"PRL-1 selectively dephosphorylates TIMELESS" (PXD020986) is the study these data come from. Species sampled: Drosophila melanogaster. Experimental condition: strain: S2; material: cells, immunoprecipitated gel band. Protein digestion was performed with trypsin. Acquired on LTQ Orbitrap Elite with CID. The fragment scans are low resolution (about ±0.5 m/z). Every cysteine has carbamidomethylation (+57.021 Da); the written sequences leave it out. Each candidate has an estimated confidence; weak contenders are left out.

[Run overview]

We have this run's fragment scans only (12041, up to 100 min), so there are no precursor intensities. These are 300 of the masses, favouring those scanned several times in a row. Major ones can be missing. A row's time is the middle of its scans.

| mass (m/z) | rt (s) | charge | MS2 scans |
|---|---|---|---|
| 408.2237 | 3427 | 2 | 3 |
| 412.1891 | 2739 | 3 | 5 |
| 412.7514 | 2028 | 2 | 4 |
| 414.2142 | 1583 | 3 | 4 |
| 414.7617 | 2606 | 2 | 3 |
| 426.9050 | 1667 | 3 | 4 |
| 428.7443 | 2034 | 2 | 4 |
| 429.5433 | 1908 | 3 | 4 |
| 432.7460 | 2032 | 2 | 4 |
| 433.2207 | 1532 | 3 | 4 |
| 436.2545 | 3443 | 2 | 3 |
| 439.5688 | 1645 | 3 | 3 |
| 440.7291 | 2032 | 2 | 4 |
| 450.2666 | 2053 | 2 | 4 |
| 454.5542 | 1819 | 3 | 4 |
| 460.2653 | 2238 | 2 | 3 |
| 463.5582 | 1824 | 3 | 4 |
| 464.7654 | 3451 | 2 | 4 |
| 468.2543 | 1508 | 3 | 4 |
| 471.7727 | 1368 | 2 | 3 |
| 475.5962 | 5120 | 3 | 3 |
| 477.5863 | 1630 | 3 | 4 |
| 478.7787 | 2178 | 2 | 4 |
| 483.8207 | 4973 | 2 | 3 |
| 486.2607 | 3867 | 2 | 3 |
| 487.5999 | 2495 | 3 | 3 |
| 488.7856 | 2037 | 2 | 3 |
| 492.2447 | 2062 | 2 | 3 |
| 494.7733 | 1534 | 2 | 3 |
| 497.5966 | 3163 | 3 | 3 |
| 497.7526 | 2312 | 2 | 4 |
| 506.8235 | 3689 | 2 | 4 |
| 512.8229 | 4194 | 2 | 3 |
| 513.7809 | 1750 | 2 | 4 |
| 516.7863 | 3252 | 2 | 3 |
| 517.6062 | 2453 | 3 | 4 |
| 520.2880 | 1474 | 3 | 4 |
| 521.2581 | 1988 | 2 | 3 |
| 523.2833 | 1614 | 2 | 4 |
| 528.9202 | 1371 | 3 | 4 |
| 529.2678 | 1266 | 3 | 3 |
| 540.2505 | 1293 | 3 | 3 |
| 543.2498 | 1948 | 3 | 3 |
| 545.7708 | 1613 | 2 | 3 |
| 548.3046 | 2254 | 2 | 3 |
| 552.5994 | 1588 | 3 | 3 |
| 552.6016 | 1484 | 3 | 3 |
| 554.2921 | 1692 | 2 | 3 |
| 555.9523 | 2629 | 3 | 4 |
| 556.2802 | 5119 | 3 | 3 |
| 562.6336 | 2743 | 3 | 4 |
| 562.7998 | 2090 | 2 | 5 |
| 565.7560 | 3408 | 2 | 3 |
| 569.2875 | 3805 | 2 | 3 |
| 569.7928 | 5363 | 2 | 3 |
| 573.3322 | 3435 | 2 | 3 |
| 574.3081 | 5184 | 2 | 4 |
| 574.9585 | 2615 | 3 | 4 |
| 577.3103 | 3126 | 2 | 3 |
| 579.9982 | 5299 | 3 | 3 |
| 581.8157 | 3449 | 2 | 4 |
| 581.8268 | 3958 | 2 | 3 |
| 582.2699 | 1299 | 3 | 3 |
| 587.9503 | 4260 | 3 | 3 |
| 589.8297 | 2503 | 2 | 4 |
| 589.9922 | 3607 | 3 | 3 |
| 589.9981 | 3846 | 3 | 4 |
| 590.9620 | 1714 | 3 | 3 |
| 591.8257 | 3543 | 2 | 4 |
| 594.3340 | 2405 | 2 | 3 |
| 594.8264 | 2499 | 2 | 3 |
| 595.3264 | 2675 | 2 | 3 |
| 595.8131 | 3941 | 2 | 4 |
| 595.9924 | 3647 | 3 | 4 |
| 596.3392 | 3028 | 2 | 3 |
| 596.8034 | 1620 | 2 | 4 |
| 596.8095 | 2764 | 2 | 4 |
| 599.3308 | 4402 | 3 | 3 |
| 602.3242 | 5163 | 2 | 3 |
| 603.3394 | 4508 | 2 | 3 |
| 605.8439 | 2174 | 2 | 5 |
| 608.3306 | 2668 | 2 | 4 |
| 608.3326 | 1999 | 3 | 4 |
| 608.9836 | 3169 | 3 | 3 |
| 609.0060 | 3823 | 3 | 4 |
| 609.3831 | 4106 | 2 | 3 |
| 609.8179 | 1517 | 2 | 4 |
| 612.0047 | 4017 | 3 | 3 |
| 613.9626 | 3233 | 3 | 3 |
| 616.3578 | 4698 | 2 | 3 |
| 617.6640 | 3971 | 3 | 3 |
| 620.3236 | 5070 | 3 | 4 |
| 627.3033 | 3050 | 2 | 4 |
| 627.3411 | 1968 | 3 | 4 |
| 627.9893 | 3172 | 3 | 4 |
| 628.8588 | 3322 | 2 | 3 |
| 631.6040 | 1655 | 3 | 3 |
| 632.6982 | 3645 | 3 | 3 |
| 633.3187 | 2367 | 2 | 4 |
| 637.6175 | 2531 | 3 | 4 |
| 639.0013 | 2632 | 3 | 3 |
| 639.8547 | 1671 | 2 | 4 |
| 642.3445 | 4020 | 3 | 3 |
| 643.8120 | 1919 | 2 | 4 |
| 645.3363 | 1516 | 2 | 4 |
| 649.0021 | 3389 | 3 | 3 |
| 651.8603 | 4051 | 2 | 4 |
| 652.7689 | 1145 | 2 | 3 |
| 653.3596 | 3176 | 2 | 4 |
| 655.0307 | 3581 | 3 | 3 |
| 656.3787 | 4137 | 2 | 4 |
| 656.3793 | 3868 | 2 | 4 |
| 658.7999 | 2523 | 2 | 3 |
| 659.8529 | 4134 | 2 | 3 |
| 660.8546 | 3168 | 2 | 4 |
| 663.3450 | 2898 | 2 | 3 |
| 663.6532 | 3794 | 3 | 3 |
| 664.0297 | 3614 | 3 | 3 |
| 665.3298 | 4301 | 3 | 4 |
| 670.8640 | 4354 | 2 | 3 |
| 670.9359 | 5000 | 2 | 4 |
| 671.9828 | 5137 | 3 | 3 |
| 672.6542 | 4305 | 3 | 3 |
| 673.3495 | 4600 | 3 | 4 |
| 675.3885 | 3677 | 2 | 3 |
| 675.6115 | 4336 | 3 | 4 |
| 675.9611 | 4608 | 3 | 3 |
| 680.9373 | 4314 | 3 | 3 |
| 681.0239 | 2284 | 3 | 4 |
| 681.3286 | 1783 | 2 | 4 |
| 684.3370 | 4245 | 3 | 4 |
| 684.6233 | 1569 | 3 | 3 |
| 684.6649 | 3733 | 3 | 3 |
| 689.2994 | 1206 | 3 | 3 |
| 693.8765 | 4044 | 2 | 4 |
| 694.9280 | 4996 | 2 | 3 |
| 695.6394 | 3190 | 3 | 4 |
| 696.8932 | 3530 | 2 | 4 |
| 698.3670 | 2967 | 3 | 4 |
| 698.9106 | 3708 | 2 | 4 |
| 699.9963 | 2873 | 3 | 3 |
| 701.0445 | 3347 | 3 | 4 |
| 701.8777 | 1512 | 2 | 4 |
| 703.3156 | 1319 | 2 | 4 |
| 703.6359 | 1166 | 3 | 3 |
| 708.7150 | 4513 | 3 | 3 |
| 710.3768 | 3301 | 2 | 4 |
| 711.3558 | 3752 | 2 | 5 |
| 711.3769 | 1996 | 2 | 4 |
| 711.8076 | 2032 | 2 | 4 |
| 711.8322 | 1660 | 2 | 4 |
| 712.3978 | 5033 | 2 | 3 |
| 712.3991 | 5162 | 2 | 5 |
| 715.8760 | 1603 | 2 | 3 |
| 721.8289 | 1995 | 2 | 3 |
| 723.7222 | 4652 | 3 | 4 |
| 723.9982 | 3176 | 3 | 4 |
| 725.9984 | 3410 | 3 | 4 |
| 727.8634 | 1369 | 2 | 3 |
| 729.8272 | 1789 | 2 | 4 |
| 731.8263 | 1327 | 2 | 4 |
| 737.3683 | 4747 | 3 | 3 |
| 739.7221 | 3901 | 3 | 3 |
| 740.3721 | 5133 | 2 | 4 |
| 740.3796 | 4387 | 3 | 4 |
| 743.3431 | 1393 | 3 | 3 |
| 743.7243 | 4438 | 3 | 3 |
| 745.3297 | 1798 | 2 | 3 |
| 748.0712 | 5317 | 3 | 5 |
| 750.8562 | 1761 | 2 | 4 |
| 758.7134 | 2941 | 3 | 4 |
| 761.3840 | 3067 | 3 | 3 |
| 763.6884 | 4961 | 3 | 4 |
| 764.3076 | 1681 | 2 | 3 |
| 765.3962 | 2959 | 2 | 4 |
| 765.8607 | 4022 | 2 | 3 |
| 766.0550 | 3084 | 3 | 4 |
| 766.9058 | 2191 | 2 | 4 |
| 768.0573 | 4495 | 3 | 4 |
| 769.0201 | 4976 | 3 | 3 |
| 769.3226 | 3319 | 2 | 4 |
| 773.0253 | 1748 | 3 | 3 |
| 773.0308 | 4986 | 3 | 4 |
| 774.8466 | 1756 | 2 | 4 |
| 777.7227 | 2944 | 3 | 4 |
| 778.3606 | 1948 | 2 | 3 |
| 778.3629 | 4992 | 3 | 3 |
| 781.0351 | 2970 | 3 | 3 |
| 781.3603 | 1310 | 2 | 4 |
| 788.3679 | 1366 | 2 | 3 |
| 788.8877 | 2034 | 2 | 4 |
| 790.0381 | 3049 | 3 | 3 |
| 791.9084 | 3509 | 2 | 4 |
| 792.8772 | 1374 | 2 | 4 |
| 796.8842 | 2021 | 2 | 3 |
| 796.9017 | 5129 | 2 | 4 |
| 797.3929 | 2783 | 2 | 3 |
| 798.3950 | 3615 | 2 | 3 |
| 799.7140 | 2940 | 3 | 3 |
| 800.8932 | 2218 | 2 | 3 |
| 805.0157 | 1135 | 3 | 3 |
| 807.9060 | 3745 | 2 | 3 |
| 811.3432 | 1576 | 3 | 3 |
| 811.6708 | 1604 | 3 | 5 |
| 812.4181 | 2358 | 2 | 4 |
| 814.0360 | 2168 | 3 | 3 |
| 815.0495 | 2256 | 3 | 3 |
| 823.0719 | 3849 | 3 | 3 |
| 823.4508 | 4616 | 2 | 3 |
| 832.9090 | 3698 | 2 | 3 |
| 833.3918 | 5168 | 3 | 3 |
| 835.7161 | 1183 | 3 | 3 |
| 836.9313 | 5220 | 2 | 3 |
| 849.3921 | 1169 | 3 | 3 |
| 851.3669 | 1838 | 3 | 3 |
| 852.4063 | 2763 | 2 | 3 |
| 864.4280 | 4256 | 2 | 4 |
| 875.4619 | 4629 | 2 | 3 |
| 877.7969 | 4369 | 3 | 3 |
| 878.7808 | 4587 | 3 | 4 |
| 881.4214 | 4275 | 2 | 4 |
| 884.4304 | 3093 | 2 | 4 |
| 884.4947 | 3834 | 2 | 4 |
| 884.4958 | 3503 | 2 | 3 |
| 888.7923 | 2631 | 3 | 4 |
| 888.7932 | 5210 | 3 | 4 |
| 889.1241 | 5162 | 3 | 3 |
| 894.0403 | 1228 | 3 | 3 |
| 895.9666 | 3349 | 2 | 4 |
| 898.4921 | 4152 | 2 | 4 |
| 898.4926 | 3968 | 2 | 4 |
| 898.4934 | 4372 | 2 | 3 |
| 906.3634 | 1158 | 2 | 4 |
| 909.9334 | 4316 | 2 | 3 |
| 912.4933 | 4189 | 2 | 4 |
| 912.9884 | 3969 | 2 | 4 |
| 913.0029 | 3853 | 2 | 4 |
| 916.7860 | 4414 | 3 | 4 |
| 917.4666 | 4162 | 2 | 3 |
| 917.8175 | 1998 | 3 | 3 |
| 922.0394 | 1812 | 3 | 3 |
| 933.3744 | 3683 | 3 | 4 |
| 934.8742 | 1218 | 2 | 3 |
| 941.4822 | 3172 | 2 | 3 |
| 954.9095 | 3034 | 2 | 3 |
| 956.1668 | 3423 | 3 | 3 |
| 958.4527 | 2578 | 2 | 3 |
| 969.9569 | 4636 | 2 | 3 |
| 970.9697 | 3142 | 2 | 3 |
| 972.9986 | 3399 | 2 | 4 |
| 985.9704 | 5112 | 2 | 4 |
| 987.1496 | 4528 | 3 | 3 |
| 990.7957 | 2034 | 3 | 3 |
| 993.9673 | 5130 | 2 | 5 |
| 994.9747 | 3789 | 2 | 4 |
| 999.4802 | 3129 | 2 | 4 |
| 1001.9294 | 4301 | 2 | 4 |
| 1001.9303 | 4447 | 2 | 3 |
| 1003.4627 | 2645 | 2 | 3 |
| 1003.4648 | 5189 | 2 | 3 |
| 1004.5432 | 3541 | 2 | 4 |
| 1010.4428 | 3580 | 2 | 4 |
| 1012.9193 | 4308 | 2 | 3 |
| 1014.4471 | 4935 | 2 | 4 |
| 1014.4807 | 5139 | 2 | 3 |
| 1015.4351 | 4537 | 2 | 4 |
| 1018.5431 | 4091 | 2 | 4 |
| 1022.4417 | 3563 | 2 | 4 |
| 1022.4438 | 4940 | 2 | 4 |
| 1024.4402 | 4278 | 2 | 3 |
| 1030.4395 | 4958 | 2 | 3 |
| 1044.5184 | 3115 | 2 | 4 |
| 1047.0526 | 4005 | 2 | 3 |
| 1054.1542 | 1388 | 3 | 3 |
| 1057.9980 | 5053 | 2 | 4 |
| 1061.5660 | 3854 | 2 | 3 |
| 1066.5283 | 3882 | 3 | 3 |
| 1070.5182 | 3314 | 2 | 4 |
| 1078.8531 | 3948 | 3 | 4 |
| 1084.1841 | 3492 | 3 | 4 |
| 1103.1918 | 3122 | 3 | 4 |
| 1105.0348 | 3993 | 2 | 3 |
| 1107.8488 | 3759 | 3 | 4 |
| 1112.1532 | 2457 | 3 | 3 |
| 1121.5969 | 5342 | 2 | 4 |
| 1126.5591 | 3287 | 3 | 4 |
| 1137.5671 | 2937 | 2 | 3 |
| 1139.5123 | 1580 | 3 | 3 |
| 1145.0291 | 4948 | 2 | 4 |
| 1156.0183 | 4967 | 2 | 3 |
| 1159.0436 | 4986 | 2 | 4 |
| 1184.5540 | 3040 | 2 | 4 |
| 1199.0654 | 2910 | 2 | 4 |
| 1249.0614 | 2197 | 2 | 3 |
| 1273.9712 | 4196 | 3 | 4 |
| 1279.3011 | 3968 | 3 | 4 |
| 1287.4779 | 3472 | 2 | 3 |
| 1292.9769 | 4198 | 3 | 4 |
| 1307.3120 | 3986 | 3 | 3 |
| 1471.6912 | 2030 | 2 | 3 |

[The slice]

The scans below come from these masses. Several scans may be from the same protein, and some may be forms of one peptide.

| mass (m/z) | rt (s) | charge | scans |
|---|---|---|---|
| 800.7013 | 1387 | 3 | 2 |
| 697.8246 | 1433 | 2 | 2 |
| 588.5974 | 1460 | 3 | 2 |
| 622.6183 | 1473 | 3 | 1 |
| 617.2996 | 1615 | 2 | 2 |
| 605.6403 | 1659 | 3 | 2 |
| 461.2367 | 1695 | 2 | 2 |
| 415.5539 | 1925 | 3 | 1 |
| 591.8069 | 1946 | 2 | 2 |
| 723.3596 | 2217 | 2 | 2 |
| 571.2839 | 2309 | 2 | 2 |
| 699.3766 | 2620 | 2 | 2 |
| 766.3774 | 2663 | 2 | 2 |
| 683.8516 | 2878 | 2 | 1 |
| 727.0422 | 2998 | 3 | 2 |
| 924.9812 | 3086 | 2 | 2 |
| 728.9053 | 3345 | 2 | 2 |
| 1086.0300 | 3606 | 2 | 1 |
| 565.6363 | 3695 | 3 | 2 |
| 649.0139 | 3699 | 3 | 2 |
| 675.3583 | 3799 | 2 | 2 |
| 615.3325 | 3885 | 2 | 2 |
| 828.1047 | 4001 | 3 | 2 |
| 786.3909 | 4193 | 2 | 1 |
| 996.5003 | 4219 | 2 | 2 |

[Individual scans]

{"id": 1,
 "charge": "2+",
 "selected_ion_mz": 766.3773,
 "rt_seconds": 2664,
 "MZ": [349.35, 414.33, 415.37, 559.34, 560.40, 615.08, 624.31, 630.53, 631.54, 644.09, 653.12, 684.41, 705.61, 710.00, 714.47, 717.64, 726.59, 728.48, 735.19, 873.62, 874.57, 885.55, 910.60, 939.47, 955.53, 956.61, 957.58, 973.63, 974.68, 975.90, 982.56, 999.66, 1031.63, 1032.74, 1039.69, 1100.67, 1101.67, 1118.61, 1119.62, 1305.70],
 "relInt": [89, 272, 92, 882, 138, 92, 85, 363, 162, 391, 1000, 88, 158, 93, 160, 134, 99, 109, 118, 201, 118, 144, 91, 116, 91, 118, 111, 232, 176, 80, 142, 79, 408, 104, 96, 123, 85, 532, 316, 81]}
Top hit: NLWSGTENAPLSSR
Estimated probability: 99%
Close rivals: none
Peak identities:
mz,ion
349.35,y(3)
414.33,b(3)
415.37,b(3) 13C
559.34,y(5)
560.40,y(5) 13C
630.53,y(6)
644.09,y(12)-H2O²⁺
653.12,y(12)²⁺
726.59,y(7)-H2O
873.62,y(8)
874.57,y(8) 13C
885.55,b(8)-NH3
955.53,b(9)-H2O
956.61,b(9)-NH3 or y(9)-H2O
973.63,b(9)
1031.63,y(10)
1032.74,y(10) 13C
1100.67,y(11)-H2O
1101.67,y(11)-H2O 13C
1118.61,y(11)
1119.62,y(11) 13C

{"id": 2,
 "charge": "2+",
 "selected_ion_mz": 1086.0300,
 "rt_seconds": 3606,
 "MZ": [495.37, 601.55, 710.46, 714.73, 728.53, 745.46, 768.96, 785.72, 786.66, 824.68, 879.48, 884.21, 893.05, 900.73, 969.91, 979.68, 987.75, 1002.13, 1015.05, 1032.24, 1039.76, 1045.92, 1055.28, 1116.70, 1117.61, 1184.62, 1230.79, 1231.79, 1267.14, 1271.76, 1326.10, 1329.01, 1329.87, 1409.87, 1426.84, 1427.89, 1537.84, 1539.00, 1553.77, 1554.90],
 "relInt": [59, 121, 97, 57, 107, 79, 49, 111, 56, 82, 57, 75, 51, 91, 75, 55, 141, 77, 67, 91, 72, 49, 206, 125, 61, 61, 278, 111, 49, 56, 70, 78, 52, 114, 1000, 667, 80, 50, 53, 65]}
Top hit: TNASDQQPVNESDALAEILR
Estimated probability: 99%
Close rivals: none
Peak identities:
mz,ion
601.55,y(5)
714.73,y(6)
728.53,b(7)-NH3
745.46,b(7)
785.72,y(7)
786.66,y(7) 13C
824.68,b(8)-H2O
900.73,y(8)
987.75,y(9)
1116.70,y(10)
1117.61,y(10) 13C
1184.62,b(11)
1230.79,y(11)
1231.79,y(11) 13C
1271.76,b(12)
1409.87,y(13)-NH3
1426.84,y(13)
1427.89,y(13) 13C
1537.84,y(14)-NH3
1539.00,y(14)-NH3 13C
1553.77,b(15)-NH3
1554.90,y(14)

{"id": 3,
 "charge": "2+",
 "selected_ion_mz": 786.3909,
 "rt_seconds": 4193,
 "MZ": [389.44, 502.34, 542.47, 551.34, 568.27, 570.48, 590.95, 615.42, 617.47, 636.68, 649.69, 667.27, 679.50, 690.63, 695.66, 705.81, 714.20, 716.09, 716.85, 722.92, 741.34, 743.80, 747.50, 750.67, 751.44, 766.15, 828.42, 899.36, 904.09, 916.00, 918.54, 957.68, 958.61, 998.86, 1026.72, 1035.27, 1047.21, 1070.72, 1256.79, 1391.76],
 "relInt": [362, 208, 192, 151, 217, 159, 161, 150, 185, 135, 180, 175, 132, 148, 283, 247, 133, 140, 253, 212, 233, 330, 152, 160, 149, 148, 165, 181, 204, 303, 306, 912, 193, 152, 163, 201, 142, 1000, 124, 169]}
Top hit: CLDILEDYLVYR
Estimated probability: 90%
Close rivals: none
Peak identities:
mz,ion
389.44,b(3)
502.34,b(4)
615.42,b(5)
695.66,y(5)-H2O
828.42,y(6)
957.68,y(7)
958.61,y(7) 13C
1070.72,y(8)

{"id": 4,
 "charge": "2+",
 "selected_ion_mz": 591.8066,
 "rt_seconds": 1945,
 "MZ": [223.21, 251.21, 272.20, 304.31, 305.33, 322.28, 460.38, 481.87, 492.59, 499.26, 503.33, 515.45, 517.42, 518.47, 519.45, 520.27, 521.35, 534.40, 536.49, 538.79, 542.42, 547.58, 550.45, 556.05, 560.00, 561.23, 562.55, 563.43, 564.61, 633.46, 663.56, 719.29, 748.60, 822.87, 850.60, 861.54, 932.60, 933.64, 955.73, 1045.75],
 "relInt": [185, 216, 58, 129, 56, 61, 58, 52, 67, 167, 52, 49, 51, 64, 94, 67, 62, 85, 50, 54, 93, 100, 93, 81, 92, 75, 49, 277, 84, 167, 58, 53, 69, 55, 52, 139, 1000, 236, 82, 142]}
Top hit: HIAIDVETER
Estimated probability: 99%
Close rivals: none
Peak identities:
mz,ion
223.21,a(2)
251.21,b(2)
304.31,y(2) or b(3)-H2O
322.28,b(3)
517.42,y(4)-NH3
534.40,y(4)
550.45,b(5)
633.46,y(5)
748.60,y(6)
861.54,y(7)
932.60,y(8)
933.64,y(8) 13C
1045.75,y(9)

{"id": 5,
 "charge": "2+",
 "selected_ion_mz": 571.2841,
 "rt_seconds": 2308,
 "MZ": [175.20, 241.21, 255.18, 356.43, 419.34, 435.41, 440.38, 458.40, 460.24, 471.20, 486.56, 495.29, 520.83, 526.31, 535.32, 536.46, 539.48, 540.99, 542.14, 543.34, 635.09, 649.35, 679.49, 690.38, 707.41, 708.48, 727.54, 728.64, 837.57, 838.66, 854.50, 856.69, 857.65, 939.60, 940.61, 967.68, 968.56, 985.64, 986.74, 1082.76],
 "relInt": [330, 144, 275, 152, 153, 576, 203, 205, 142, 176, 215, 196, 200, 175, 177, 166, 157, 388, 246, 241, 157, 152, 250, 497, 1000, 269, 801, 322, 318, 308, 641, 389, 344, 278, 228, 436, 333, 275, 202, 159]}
Top hit: REEYEFLR
Estimated probability: 99%
Close rivals: none
Peak identities:
mz,ion
175.20,y(1)
435.41,y(3)
679.49,a(5)
690.38,b(5)-NH3
707.41,b(5)
708.48,b(5) 13C
727.54,y(5)
728.64,y(5) 13C
854.50,b(6)
856.69,y(6)
939.60,a(7)
967.68,b(7)
968.56,b(7) 13C
985.64,y(7)
986.74,y(7) 13C

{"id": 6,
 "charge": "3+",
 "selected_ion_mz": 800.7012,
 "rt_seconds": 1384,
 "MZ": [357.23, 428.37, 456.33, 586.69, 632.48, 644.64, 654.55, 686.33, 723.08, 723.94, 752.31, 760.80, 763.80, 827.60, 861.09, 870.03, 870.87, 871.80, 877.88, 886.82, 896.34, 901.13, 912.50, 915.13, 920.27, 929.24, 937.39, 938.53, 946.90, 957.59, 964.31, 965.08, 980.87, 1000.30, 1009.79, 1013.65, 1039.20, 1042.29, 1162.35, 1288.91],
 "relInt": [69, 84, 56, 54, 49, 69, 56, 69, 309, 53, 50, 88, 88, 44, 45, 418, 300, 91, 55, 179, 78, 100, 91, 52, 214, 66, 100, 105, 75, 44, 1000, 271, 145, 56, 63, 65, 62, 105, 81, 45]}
Top hit: ESTGVSTPAPGSASGSN[Deamidated]SGNTTPAHK
Estimated probability: 40%
Close rivals: ESTGVSTPAPGSASGSNSGN[Deamidated]TTPAHK, 40%
Peak identities, assuming the first:
mz,ion
357.23,b(4)-H2O
456.33,b(5)-H2O
654.55,y(6)
723.08,y(24)-H2O³⁺ or y(24)-NH3³⁺
861.09,y(19)-H2O²⁺
870.03,y(19)²⁺
912.50,y(9)
920.27,y(20)²⁺
964.31,y(21)²⁺
1013.65,y(22)²⁺
1042.29,y(23)²⁺

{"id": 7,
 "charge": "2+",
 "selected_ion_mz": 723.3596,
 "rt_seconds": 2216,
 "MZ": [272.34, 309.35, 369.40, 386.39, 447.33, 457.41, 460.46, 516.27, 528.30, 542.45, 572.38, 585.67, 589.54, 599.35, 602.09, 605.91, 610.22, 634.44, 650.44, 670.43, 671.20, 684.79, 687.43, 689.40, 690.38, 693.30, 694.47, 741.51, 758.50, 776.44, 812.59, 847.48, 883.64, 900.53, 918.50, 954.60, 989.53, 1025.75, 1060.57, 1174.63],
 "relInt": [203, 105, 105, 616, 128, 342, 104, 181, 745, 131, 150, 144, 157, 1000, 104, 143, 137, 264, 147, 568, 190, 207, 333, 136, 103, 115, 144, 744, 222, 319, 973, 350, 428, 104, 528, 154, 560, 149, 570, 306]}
Top hit: YDAAAAAAAAAAANPR
Estimated probability: 99%
Close rivals: none
Peak identities:
mz,ion
272.34,y(2)
386.39,y(3)
457.41,y(4)
528.30,y(5)
599.35,y(6)
634.44,b(7)
670.43,y(7)
687.43,b(8)-H2O
741.51,y(8)
758.50,b(9)-H2O
776.44,b(9)
812.59,y(9)
847.48,b(10)
883.64,y(10)
900.53,b(11)-H2O
918.50,b(11)
954.60,y(11)
989.53,b(12)
1025.75,y(12)
1060.57,b(13)
1174.63,b(14)

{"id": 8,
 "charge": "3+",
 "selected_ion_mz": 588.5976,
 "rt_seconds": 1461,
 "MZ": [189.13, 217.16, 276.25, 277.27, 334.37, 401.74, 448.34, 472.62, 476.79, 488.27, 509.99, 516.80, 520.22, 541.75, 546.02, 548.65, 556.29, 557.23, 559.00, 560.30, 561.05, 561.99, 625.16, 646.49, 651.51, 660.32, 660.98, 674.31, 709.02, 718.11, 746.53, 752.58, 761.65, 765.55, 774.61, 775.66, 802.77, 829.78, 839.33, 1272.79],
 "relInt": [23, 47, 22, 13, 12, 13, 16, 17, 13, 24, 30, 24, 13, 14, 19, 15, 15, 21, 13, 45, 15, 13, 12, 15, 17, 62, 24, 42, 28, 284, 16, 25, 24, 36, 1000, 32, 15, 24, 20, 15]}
Top hit: SELDEATTDKPEGDEK
Estimated probability: 99%
Close rivals: none
Peak identities:
mz,ion
189.13,a(2)
217.16,b(2)
276.25,y(2)
509.99,y(9)²⁺
516.80,y(14)³⁺
660.32,y(12)²⁺
674.31,y(6)
709.02,y(13)-H2O²⁺
718.11,y(13)²⁺
765.55,y(14)-H2O²⁺
774.61,y(14)²⁺

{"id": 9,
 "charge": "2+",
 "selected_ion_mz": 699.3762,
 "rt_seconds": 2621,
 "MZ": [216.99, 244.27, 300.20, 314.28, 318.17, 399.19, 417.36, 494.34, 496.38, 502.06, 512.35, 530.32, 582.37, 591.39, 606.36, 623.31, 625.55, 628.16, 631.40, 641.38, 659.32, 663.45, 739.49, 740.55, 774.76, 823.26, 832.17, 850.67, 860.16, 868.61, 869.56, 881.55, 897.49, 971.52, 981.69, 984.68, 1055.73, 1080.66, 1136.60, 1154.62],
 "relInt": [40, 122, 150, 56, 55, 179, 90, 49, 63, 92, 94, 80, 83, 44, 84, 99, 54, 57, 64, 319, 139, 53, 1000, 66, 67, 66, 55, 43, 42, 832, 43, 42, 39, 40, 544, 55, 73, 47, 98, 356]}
Top hit: SETVLEPEVAVPK
Estimated probability: 99%
Close rivals: none
Peak identities:
mz,ion
216.99,b(2)
244.27,y(2)
300.20,b(3)-H2O
318.17,b(3)
399.19,b(4)-H2O
417.36,b(4)
496.38,y(5)-NH3
512.35,b(5)-H2O
530.32,b(5)
582.37,y(11)-H2O²⁺
591.39,y(11)²⁺
625.55,y(6)-NH3
631.40,a(6)
641.38,b(6)-H2O
659.32,b(6)
739.49,y(7)
740.55,y(7) 13C
850.67,y(8)-H2O
868.61,y(8)
869.56,y(8) 13C
981.69,y(9)
984.68,b(9)
1055.73,b(10)
1080.66,y(10)
1136.60,b(11)-H2O
1154.62,b(11)

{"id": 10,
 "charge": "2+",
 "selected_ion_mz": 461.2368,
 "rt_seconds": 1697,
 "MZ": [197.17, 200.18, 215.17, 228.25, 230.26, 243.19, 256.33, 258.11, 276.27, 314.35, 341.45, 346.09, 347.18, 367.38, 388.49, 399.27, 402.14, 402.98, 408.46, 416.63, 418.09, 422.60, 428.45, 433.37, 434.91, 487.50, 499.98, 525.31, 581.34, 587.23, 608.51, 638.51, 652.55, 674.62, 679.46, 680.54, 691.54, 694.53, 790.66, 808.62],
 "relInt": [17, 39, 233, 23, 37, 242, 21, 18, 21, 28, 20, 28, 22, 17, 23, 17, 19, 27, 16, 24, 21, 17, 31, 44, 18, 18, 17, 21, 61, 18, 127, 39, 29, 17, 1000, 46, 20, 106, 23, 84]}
Top hit: LEAFNAEK
Estimated probability: 95%
Close rivals: none
Peak identities:
mz,ion
215.17,a(2)
243.19,b(2)
276.27,y(2)
314.35,b(3)
433.37,a(4)
608.51,y(5)
679.46,y(6)
680.54,y(6) 13C
808.62,y(7)

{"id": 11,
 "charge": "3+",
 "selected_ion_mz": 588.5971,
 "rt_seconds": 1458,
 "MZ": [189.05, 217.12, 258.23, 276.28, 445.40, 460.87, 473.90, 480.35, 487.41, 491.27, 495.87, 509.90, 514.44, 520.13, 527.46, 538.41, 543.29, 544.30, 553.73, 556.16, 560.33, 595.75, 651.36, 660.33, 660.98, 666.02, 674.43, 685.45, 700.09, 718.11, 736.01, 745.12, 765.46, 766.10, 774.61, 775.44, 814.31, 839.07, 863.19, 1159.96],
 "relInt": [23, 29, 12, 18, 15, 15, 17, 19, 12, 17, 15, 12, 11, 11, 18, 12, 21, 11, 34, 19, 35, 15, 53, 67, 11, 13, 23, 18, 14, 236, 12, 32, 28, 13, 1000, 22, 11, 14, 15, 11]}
Same precursor as scan 8 and at about the same time. Shared peaks include that scan's b(2), y(6), y(12)²⁺, y(13)²⁺ and y(14)²⁺.
Top hit: SELDEATTDKPEGDEK
Estimated probability: 99%
Close rivals: none
Peak identities:
mz,ion
189.05,a(2)
217.12,b(2)
651.36,y(12)-H2O²⁺
660.33,y(12)²⁺
674.43,y(6)
718.11,y(13)²⁺
745.12,b(14)²⁺
765.46,y(14)-H2O²⁺
774.61,y(14)²⁺

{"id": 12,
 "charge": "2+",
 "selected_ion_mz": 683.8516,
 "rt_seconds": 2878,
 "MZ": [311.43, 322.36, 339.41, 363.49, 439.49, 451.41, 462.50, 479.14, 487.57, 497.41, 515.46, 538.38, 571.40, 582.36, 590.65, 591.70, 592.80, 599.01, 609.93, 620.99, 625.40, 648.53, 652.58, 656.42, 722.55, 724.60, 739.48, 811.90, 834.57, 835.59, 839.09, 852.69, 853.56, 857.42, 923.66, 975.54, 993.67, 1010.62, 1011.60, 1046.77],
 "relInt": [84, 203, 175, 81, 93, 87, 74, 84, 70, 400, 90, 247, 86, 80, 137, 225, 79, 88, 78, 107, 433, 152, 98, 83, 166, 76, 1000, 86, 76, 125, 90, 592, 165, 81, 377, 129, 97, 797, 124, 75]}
Top hit: GLSVSALNSSEFR
Estimated probability: 99%
Close rivals: none
Peak identities:
mz,ion
322.36,y(2)
339.41,b(4)-H2O
451.41,y(3)
462.50,y(8)²⁺
487.57,a(6)
497.41,b(6)-H2O
515.46,b(6)
538.38,y(4)
599.01,y(11)²⁺
625.40,y(5)
724.60,b(8)-H2O
739.48,y(6)
834.57,y(7)-H2O
835.59,y(7)-NH3
852.69,y(7)
853.56,y(7) 13C
923.66,y(8)
993.67,y(9)-NH3
1010.62,y(9)
1011.60,y(9) 13C

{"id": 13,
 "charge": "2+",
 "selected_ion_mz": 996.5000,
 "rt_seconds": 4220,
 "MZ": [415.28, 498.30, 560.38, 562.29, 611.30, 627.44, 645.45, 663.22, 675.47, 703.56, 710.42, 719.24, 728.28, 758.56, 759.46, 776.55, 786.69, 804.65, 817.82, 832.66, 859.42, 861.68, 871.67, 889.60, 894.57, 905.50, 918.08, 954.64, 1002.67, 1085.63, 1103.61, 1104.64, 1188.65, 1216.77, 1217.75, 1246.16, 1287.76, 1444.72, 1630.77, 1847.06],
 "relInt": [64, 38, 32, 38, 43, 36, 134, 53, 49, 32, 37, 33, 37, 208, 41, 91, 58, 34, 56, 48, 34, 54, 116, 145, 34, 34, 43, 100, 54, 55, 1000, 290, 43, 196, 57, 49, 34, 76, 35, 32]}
Top hit: TFIWDLITPTEDGEVQK
Estimated probability: 98%
Close rivals: none
Peak identities:
mz,ion
560.38,y(5)
645.45,b(5)-H2O
675.47,y(6)
758.56,b(6)-H2O
759.46,b(6)-H2O 13C
776.55,b(6)
804.65,y(7)
861.68,a(7)
871.67,b(7)-H2O
889.60,b(7)
905.50,y(8)
1002.67,y(9)
1085.63,y(10)-H2O
1103.61,y(10)
1104.64,y(10) 13C
1188.65,b(10)
1216.77,y(11)
1217.75,y(11) 13C
1444.72,y(13)
1630.77,y(14)

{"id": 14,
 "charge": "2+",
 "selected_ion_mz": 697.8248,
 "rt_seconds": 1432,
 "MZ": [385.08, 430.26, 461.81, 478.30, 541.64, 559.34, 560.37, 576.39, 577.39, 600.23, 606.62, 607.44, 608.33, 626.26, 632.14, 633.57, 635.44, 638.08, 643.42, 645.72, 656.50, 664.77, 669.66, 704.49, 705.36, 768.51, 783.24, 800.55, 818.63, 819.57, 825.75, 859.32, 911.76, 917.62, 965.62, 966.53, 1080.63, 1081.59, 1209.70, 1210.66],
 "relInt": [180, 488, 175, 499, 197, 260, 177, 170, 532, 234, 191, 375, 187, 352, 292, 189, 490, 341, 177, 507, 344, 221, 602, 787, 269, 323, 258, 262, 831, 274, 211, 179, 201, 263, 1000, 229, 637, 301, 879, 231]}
Top hit: GKEDFNPETTEK
Estimated probability: 99%
Close rivals: none
Peak identities:
mz,ion
430.26,b(4)
478.30,y(4)
559.34,b(5)-H2O
577.39,b(5)
607.44,y(5)
608.33,y(5) 13C
669.66,y(11)²⁺
704.49,y(6)
705.36,y(6) 13C
800.55,y(7)-H2O
818.63,y(7)
819.57,y(7) 13C
917.62,b(8)
965.62,y(8)
966.53,y(8) 13C
1080.63,y(9)
1081.59,y(9) 13C
1209.70,y(10)
1210.66,y(10) 13C

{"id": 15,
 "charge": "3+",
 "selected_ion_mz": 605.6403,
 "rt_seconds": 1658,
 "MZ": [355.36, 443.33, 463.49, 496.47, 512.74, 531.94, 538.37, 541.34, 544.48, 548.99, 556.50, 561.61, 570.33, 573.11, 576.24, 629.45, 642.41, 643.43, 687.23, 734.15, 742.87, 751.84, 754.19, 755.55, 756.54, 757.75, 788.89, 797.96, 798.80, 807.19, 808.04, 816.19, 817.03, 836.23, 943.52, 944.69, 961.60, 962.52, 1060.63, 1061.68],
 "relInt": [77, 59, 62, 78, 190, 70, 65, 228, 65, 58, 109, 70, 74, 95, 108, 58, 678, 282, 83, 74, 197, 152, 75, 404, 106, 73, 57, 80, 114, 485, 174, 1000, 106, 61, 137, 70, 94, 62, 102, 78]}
Top hit: AIEEDKSSTVLTADHAK
Estimated probability: 99%
Close rivals: none
Peak identities:
mz,ion
355.36,y(3)
443.33,b(4)
541.34,y(5)
556.50,y(11)-H2O²⁺
642.41,y(6)
643.43,y(6) 13C
687.23,y(13)²⁺
751.84,y(14)²⁺
755.55,y(7)
756.54,y(7) 13C
807.19,y(15)-H2O²⁺
816.19,y(15)²⁺
943.52,b(9)-H2O
944.69,b(9)-H2O 13C
961.60,b(9)
962.52,b(9) 13C
1060.63,b(10)
1061.68,b(10) 13C

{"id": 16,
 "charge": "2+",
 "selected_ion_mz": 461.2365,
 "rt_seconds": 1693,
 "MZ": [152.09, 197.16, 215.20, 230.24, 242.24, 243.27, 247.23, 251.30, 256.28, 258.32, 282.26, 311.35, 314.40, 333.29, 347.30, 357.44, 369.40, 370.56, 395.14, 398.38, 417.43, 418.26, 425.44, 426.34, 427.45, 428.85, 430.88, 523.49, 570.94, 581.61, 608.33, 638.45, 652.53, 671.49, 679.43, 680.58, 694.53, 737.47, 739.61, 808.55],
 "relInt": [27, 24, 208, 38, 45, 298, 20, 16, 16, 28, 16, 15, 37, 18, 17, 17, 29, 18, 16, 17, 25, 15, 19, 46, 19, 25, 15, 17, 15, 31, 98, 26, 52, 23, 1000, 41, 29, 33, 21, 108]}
Same precursor as scan 10 and at about the same time. The peaks in common include scan 10's b(2), b(3), y(5), y(6) and y(7).
Top hit: LEAFNAEK
Estimated probability: 95%
Close rivals: none
Peak identities:
mz,ion
215.20,a(2)
243.27,b(2)
258.32,y(2)-H2O
314.40,b(3)
608.33,y(5)
679.43,y(6)
680.58,y(6) 13C
808.55,y(7)

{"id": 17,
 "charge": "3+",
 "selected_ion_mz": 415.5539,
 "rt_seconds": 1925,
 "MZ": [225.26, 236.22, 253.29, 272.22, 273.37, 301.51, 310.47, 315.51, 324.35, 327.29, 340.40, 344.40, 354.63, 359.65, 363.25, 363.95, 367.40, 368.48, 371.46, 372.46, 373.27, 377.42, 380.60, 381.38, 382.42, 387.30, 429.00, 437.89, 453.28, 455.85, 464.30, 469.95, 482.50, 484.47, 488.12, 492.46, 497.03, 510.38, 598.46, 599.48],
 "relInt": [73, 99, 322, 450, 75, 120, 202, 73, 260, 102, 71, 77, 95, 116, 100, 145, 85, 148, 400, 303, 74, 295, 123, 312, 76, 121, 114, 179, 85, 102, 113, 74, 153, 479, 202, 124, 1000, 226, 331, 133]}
Top hit: DHSGLHNLVPR
Estimated probability: 99%
Close rivals: none
Peak identities:
mz,ion
225.26,a(2)
253.29,b(2)
272.22,y(2)
315.51,b(6)-H2O²⁺
324.35,b(6)²⁺
340.40,b(3)
368.48,y(6)²⁺
371.46,y(3)
381.38,b(7)²⁺
429.00,b(8)-H2O²⁺
437.89,b(8)²⁺
453.28,y(8)²⁺
484.47,y(4)
497.03,y(9)²⁺
510.38,b(5)
598.46,y(5)
599.48,y(5) 13C

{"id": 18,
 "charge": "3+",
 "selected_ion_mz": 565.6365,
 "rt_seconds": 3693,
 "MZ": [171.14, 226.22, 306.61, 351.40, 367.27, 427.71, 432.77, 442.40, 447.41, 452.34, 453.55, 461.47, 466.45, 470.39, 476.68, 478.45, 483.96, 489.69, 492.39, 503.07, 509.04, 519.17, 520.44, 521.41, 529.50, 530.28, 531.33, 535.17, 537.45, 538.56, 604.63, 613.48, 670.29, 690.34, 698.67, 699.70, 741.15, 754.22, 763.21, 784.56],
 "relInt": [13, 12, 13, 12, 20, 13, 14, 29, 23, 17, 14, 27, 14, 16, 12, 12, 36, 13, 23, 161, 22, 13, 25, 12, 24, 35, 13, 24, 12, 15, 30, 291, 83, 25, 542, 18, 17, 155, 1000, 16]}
Top hit: GLEGIIEEIEKEHAK
Estimated probability: 99%
Close rivals: none
Peak identities:
mz,ion
483.96,y(4)
492.39,y(8)²⁺
503.07,y(13)-H2O³⁺
509.04,y(13)³⁺
613.48,y(10)²⁺
670.29,y(11)²⁺
698.67,y(12)²⁺
754.22,y(13)-NH3²⁺ or y(13)-H2O²⁺
763.21,y(13)²⁺

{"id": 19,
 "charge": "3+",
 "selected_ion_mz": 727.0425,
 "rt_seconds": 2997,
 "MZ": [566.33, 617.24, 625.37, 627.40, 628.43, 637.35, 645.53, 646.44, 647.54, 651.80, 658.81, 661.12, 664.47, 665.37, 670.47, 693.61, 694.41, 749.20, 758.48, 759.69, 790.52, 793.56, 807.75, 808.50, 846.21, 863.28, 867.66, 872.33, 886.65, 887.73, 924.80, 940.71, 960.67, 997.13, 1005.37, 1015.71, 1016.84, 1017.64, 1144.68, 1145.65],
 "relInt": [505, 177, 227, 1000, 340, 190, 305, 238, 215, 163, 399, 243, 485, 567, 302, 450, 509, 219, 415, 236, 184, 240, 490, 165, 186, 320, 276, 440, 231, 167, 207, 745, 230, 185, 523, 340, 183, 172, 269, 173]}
Top hit: AVEHEVQNKEEQIQAWLK
Estimated probability: 99%
Close rivals: none
Peak identities:
mz,ion
566.33,b(5)
627.40,y(5)-H2O or y(15)³⁺
637.35,y(10)²⁺ or a(6)
645.53,y(5)
665.37,b(6)
670.47,y(16)³⁺
749.20,y(12)-H2O²⁺
758.48,y(6)
793.56,b(7)
807.75,y(13)²⁺
867.66,b(15)²⁺
872.33,y(14)²⁺
886.65,y(7)
887.73,y(7) 13C
940.71,y(15)²⁺
960.67,b(16)²⁺
1005.37,y(16)²⁺
1015.71,y(8)
1016.84,y(8) 13C
1144.68,y(9)
1145.65,y(9) 13C

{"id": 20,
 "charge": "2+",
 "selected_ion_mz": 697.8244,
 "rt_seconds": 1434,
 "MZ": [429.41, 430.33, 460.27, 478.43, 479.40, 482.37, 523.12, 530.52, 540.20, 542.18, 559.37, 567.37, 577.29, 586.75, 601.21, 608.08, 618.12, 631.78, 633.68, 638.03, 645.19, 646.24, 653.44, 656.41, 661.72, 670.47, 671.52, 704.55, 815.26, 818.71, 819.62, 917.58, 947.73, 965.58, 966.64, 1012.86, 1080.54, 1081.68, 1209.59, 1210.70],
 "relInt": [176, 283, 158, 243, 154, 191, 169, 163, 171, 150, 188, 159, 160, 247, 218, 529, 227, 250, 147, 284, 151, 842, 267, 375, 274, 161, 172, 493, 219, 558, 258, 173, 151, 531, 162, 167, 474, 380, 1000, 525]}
Same precursor as scan 14 and at about the same time. The peaks in common include scan 14's b(5), b(8), y(4), y(6), y(7), y(8), y(9) and y(10).
Top hit: GKEDFNPETTEK
Estimated probability: 99%
Close rivals: none
Peak identities:
mz,ion
430.33,b(4)
478.43,y(4)
559.37,b(5)-H2O
577.29,b(5)
704.55,y(6)
818.71,y(7)
819.62,y(7) 13C
917.58,b(8)
965.58,y(8)
966.64,y(8) 13C
1080.54,y(9)
1081.68,y(9) 13C
1209.59,y(10)
1210.70,y(10) 13C

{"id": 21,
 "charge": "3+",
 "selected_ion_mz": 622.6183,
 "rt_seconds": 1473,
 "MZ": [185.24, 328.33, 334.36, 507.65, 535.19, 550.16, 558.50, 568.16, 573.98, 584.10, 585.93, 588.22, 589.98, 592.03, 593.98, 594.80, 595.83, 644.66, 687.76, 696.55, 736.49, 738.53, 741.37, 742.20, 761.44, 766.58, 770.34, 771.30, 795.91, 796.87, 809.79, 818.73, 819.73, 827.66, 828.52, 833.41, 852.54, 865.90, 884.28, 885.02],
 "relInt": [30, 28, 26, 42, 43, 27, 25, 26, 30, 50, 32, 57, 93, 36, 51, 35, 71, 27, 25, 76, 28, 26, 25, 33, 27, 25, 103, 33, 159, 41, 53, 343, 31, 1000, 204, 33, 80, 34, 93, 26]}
Top hit: VLDM[Oxidation]SVHTDETSGETTK
Estimated probability: 90%
Close rivals: none
Peak identities:
mz,ion
185.24,a(2)
328.33,b(3)
535.19,y(5)
589.98,y(16)³⁺
696.55,y(13)²⁺
818.73,y(15)-H2O²⁺ or y(15)-NH3²⁺
827.66,y(15)²⁺
852.54,y(8)
884.28,y(16)²⁺

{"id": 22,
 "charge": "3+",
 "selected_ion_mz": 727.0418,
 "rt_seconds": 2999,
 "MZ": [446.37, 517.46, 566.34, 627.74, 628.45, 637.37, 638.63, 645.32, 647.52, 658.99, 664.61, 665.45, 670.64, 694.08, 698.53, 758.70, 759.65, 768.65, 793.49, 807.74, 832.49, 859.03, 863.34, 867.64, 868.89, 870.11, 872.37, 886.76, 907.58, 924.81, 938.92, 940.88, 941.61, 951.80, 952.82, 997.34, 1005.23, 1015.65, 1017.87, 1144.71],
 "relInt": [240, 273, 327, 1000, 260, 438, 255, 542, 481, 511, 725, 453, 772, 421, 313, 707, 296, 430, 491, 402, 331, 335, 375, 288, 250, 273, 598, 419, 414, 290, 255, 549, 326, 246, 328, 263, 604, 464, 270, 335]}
The same precursor as scan 19 and at about the same time. The peaks in common include scan 19's y(7), y(8), y(9), y(13)²⁺, y(14)²⁺, y(15)²⁺, y(16)²⁺ and y(16)³⁺.
Top hit: AVEHEVQNKEEQIQAWLK
Estimated probability: 99%
Close rivals: none
Peak identities:
mz,ion
446.37,y(3)
517.46,y(4)
566.34,b(5)
627.74,y(15)³⁺
638.63,b(11)-H2O²⁺
645.32,y(5)
647.52,b(11)²⁺
670.64,y(16)³⁺
694.08,y(11)²⁺
793.49,b(7)
807.74,y(13)²⁺
867.64,b(15)²⁺
872.37,y(14)²⁺
886.76,y(7)
907.58,b(8)
940.88,y(15)²⁺
951.80,b(16)-H2O²⁺
1005.23,y(16)²⁺
1015.65,y(8)
1144.71,y(9)

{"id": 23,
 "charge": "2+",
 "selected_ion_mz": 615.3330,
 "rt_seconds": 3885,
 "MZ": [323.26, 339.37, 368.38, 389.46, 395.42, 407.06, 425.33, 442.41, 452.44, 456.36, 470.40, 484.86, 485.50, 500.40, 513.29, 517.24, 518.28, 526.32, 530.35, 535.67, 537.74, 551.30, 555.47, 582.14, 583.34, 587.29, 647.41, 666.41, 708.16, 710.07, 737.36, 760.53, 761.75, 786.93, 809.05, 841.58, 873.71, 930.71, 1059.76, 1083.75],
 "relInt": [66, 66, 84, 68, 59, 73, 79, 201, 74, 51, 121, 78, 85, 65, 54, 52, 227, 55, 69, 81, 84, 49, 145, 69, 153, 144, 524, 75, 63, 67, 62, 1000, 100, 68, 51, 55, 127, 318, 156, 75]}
Top hit: GLEGIIEEIEK
Estimated probability: 99%
Close rivals: none
Peak identities:
mz,ion
339.37,b(4)-H2O
389.46,y(3)
442.41,a(5)
452.44,b(5)-H2O
470.40,b(5)
500.40,y(4)-H2O
518.28,y(4)
530.35,y(9)²⁺
555.47,a(6)
583.34,b(6)
587.29,y(10)²⁺
647.41,y(5)
760.53,y(6)
841.58,b(8)
873.71,y(7)
930.71,y(8)
1059.76,y(9)
1083.75,b(10)

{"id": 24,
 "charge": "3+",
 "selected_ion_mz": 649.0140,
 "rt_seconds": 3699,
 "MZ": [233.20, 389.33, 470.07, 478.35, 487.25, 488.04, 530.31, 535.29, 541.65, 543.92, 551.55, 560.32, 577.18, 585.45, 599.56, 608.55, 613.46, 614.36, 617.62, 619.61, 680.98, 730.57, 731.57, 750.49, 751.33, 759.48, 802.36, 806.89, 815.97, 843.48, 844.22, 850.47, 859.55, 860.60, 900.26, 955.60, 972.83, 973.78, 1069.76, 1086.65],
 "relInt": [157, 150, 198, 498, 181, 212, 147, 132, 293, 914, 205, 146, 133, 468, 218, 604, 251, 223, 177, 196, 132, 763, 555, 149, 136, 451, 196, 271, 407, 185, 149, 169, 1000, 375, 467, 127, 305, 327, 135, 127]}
Top hit: GGNSLRPYQLEGLNWLK
Estimated probability: 99%
Close rivals: none
Peak identities:
mz,ion
487.25,y(8)²⁺ or b(9)²⁺
543.92,b(10)²⁺
560.32,y(4)
585.45,b(6)
599.56,b(11)-H2O²⁺
608.55,b(11)²⁺
680.98,y(11)²⁺
730.57,y(6)
843.48,b(15)²⁺
859.55,y(7)
860.60,y(7) 13C
900.26,b(16)²⁺
955.60,b(9)-H2O or y(8)-NH3
972.83,y(8)
1086.65,b(10)

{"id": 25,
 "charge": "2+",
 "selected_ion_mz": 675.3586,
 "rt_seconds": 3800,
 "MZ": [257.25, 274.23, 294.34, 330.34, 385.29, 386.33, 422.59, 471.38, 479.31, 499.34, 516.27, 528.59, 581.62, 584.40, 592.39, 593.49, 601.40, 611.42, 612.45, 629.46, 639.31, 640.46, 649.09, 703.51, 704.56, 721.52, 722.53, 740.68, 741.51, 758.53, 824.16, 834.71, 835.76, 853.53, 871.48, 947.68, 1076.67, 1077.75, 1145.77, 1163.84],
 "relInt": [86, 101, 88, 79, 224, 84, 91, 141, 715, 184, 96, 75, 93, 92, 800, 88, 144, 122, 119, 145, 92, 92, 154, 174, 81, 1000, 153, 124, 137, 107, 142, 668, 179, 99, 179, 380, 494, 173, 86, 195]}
Top hit: WSELLELGQFK
Estimated probability: 99%
Close rivals: none
Peak identities:
mz,ion
274.23,b(2)
294.34,y(2)
385.29,b(3)-H2O
422.59,y(3)
479.31,y(4)
516.27,b(4)
592.39,y(5)
593.49,y(5) 13C
601.40,a(5)
611.42,b(5)-H2O
629.46,b(5)
703.51,y(6)-H2O
704.56,y(6)-H2O 13C
721.52,y(6)
722.53,y(6) 13C
758.53,b(6)
834.71,y(7)
835.76,y(7) 13C
853.53,b(7)-H2O
871.48,b(7)
947.68,y(8)
1076.67,y(9)
1077.75,y(9) 13C
1145.77,y(10)-H2O
1163.84,y(10)

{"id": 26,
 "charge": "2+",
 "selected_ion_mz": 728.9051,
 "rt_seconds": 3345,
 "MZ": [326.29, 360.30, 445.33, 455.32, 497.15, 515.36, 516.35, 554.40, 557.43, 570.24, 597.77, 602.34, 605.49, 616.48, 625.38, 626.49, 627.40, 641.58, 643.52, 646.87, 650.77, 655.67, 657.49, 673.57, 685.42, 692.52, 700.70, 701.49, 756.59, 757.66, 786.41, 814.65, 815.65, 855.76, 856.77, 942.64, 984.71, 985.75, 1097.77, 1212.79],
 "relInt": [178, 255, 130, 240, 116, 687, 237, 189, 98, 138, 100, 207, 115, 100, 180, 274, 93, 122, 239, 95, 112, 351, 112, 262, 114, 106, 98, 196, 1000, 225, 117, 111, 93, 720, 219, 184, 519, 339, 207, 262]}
Top hit: FPDLEVIQPATVK
Estimated probability: 99%
Close rivals: none
Peak identities:
mz,ion
360.30,b(3)
445.33,a(4)
455.32,b(4)-H2O
515.36,y(5)
516.35,y(5) 13C
602.34,b(5)
626.49,y(6)-NH3
627.40,y(6)-NH3 13C
643.52,y(6)
655.67,y(12)²⁺
701.49,b(6)
756.59,y(7)
757.66,y(7) 13C
814.65,b(7)
855.76,y(8)
856.77,y(8) 13C
942.64,b(8)
984.71,y(9)
985.75,y(9) 13C
1097.77,y(10)
1212.79,y(11)

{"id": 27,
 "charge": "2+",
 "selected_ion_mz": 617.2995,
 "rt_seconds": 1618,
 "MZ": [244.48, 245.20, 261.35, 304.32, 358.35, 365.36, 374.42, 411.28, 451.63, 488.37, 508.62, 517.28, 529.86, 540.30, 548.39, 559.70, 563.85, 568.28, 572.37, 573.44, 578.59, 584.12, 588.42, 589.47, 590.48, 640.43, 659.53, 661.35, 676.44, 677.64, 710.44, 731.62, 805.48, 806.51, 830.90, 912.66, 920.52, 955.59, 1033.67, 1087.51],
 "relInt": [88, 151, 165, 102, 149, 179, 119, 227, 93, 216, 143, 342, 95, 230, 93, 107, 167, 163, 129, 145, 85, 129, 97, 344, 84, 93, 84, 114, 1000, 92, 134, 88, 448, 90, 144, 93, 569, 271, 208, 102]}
Top hit: EALDESTNLNK
Estimated probability: 99%
Close rivals: none
Peak identities:
mz,ion
261.35,y(2)
374.42,y(3)
411.28,b(4)-H2O
488.37,y(4)
517.28,y(9)²⁺
540.30,b(5)-H2O
572.37,y(5)-NH3
589.47,y(5)
590.48,y(5) 13C
676.44,y(6)
805.48,y(7)
806.51,y(7) 13C
920.52,y(8)
955.59,b(9)-H2O
1033.67,y(9)
1087.51,b(10)

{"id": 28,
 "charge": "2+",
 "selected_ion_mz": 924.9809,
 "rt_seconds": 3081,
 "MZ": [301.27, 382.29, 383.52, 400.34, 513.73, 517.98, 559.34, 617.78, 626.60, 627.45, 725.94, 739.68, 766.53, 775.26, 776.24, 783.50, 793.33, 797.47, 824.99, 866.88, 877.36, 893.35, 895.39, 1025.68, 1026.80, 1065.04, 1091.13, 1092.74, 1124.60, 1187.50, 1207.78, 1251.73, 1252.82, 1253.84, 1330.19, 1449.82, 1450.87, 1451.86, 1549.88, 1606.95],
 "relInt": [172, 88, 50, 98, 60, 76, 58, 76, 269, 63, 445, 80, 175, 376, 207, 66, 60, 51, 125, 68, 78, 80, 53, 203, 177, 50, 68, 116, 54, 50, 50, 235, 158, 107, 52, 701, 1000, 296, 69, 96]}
Top hit: NSVVPTPEPEIEAEIPK
Estimated probability: 90%
Close rivals: none
Peak identities:
mz,ion
301.27,b(3)
382.29,b(4)-H2O
400.34,b(4)
626.60,y(11)²⁺
775.26,y(14)²⁺
1025.68,y(9)
1251.73,y(11)
1252.82,y(11) 13C
1449.82,y(13)

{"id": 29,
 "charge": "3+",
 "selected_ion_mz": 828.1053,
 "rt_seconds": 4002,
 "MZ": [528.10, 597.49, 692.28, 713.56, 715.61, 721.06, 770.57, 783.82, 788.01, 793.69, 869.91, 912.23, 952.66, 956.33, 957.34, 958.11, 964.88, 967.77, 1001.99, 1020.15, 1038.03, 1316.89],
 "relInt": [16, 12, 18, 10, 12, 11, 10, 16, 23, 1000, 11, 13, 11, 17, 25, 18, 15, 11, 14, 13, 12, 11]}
Top hit: none found

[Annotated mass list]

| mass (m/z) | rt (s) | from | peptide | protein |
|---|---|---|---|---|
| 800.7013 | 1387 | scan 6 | ESTGVSTPAPGSASGSN[Deamidated]SGNTTPAHK (site uncertain) | kis |
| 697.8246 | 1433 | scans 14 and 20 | GKEDFNPETTEK | kis |
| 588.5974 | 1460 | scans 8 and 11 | SELDEATTDKPEGDEK | kis |
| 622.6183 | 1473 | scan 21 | VLDM[Oxidation]SVHTDETSGETTK | kis |
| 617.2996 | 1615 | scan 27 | EALDESTNLNK | kis |
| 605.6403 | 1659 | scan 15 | AIEEDKSSTVLTADHAK | kis |
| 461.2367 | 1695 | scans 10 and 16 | LEAFNAEK | kis |
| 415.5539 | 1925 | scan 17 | DHSGLHNLVPR | kis |
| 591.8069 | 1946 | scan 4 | HIAIDVETER | kis |
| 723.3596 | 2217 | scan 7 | YDAAAAAAAAAAANPR | kis |
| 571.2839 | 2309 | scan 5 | REEYEFLR | kis |
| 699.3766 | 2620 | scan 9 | SETVLEPEVAVPK | kis |
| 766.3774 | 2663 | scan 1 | NLWSGTENAPLSSR | Uncharacterized protein, isoform C (Q9VPQ4) |
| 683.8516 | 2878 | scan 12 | GLSVSALNSSEFR | Uncharacterized protein, isoform C (Q9VPQ4) |
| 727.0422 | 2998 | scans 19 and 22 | AVEHEVQNKEEQIQAWLK | Uncharacterized protein, isoform C (Q9VPQ4) |
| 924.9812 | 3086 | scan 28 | NSVVPTPEPEIEAEIPK | Uncharacterized protein, isoform C (Q9VPQ4) |
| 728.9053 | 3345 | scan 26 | FPDLEVIQPATVK | kis |
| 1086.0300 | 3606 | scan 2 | TNASDQQPVNESDALAEILR | Uncharacterized protein, isoform C (Q9VPQ4) |
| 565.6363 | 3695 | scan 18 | GLEGIIEEIEKEHAK | kis |
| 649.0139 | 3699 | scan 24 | GGNSLRPYQLEGLNWLK | kis |
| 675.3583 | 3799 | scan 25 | WSELLELGQFK | kis |
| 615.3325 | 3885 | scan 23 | GLEGIIEEIEK | kis |
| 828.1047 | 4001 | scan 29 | unknown | - |
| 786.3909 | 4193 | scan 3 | CLDILEDYLVYR | kis |
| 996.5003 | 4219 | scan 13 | TFIWDLITPTEDGEVQK | kis |

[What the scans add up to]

- Scans 1, 2, 12, 19, 22 and 28: 5 peptides of Uncharacterized protein, isoform C (Dmel\CG4297, Q9VPQ4). These scans cover residues 432-445, 761-780, 1003-1015 and 1097-1131 of its 1472 residues.
- Scans 3, 4, 5, 6, 7, 8, 9, 10, 11, 13, 14, 15, 16, 17, 18, 20, 21, 23, 24, 25, 26 and 27: 19 peptides of Kismet, isoform C (kis, B7Z002). These scans cover residues 21-36, 1679-1694, 1774-1790, 1945-1961, 2025-2041, 2378-2389, 2714-2724, 2755-2771, 2775-2785, 2795-2820, 3442-3449, 3518-3532, 3624-3631, 3722-3744, 3879-3891, 3937-3949 and 4143-4152 of its 5517 residues.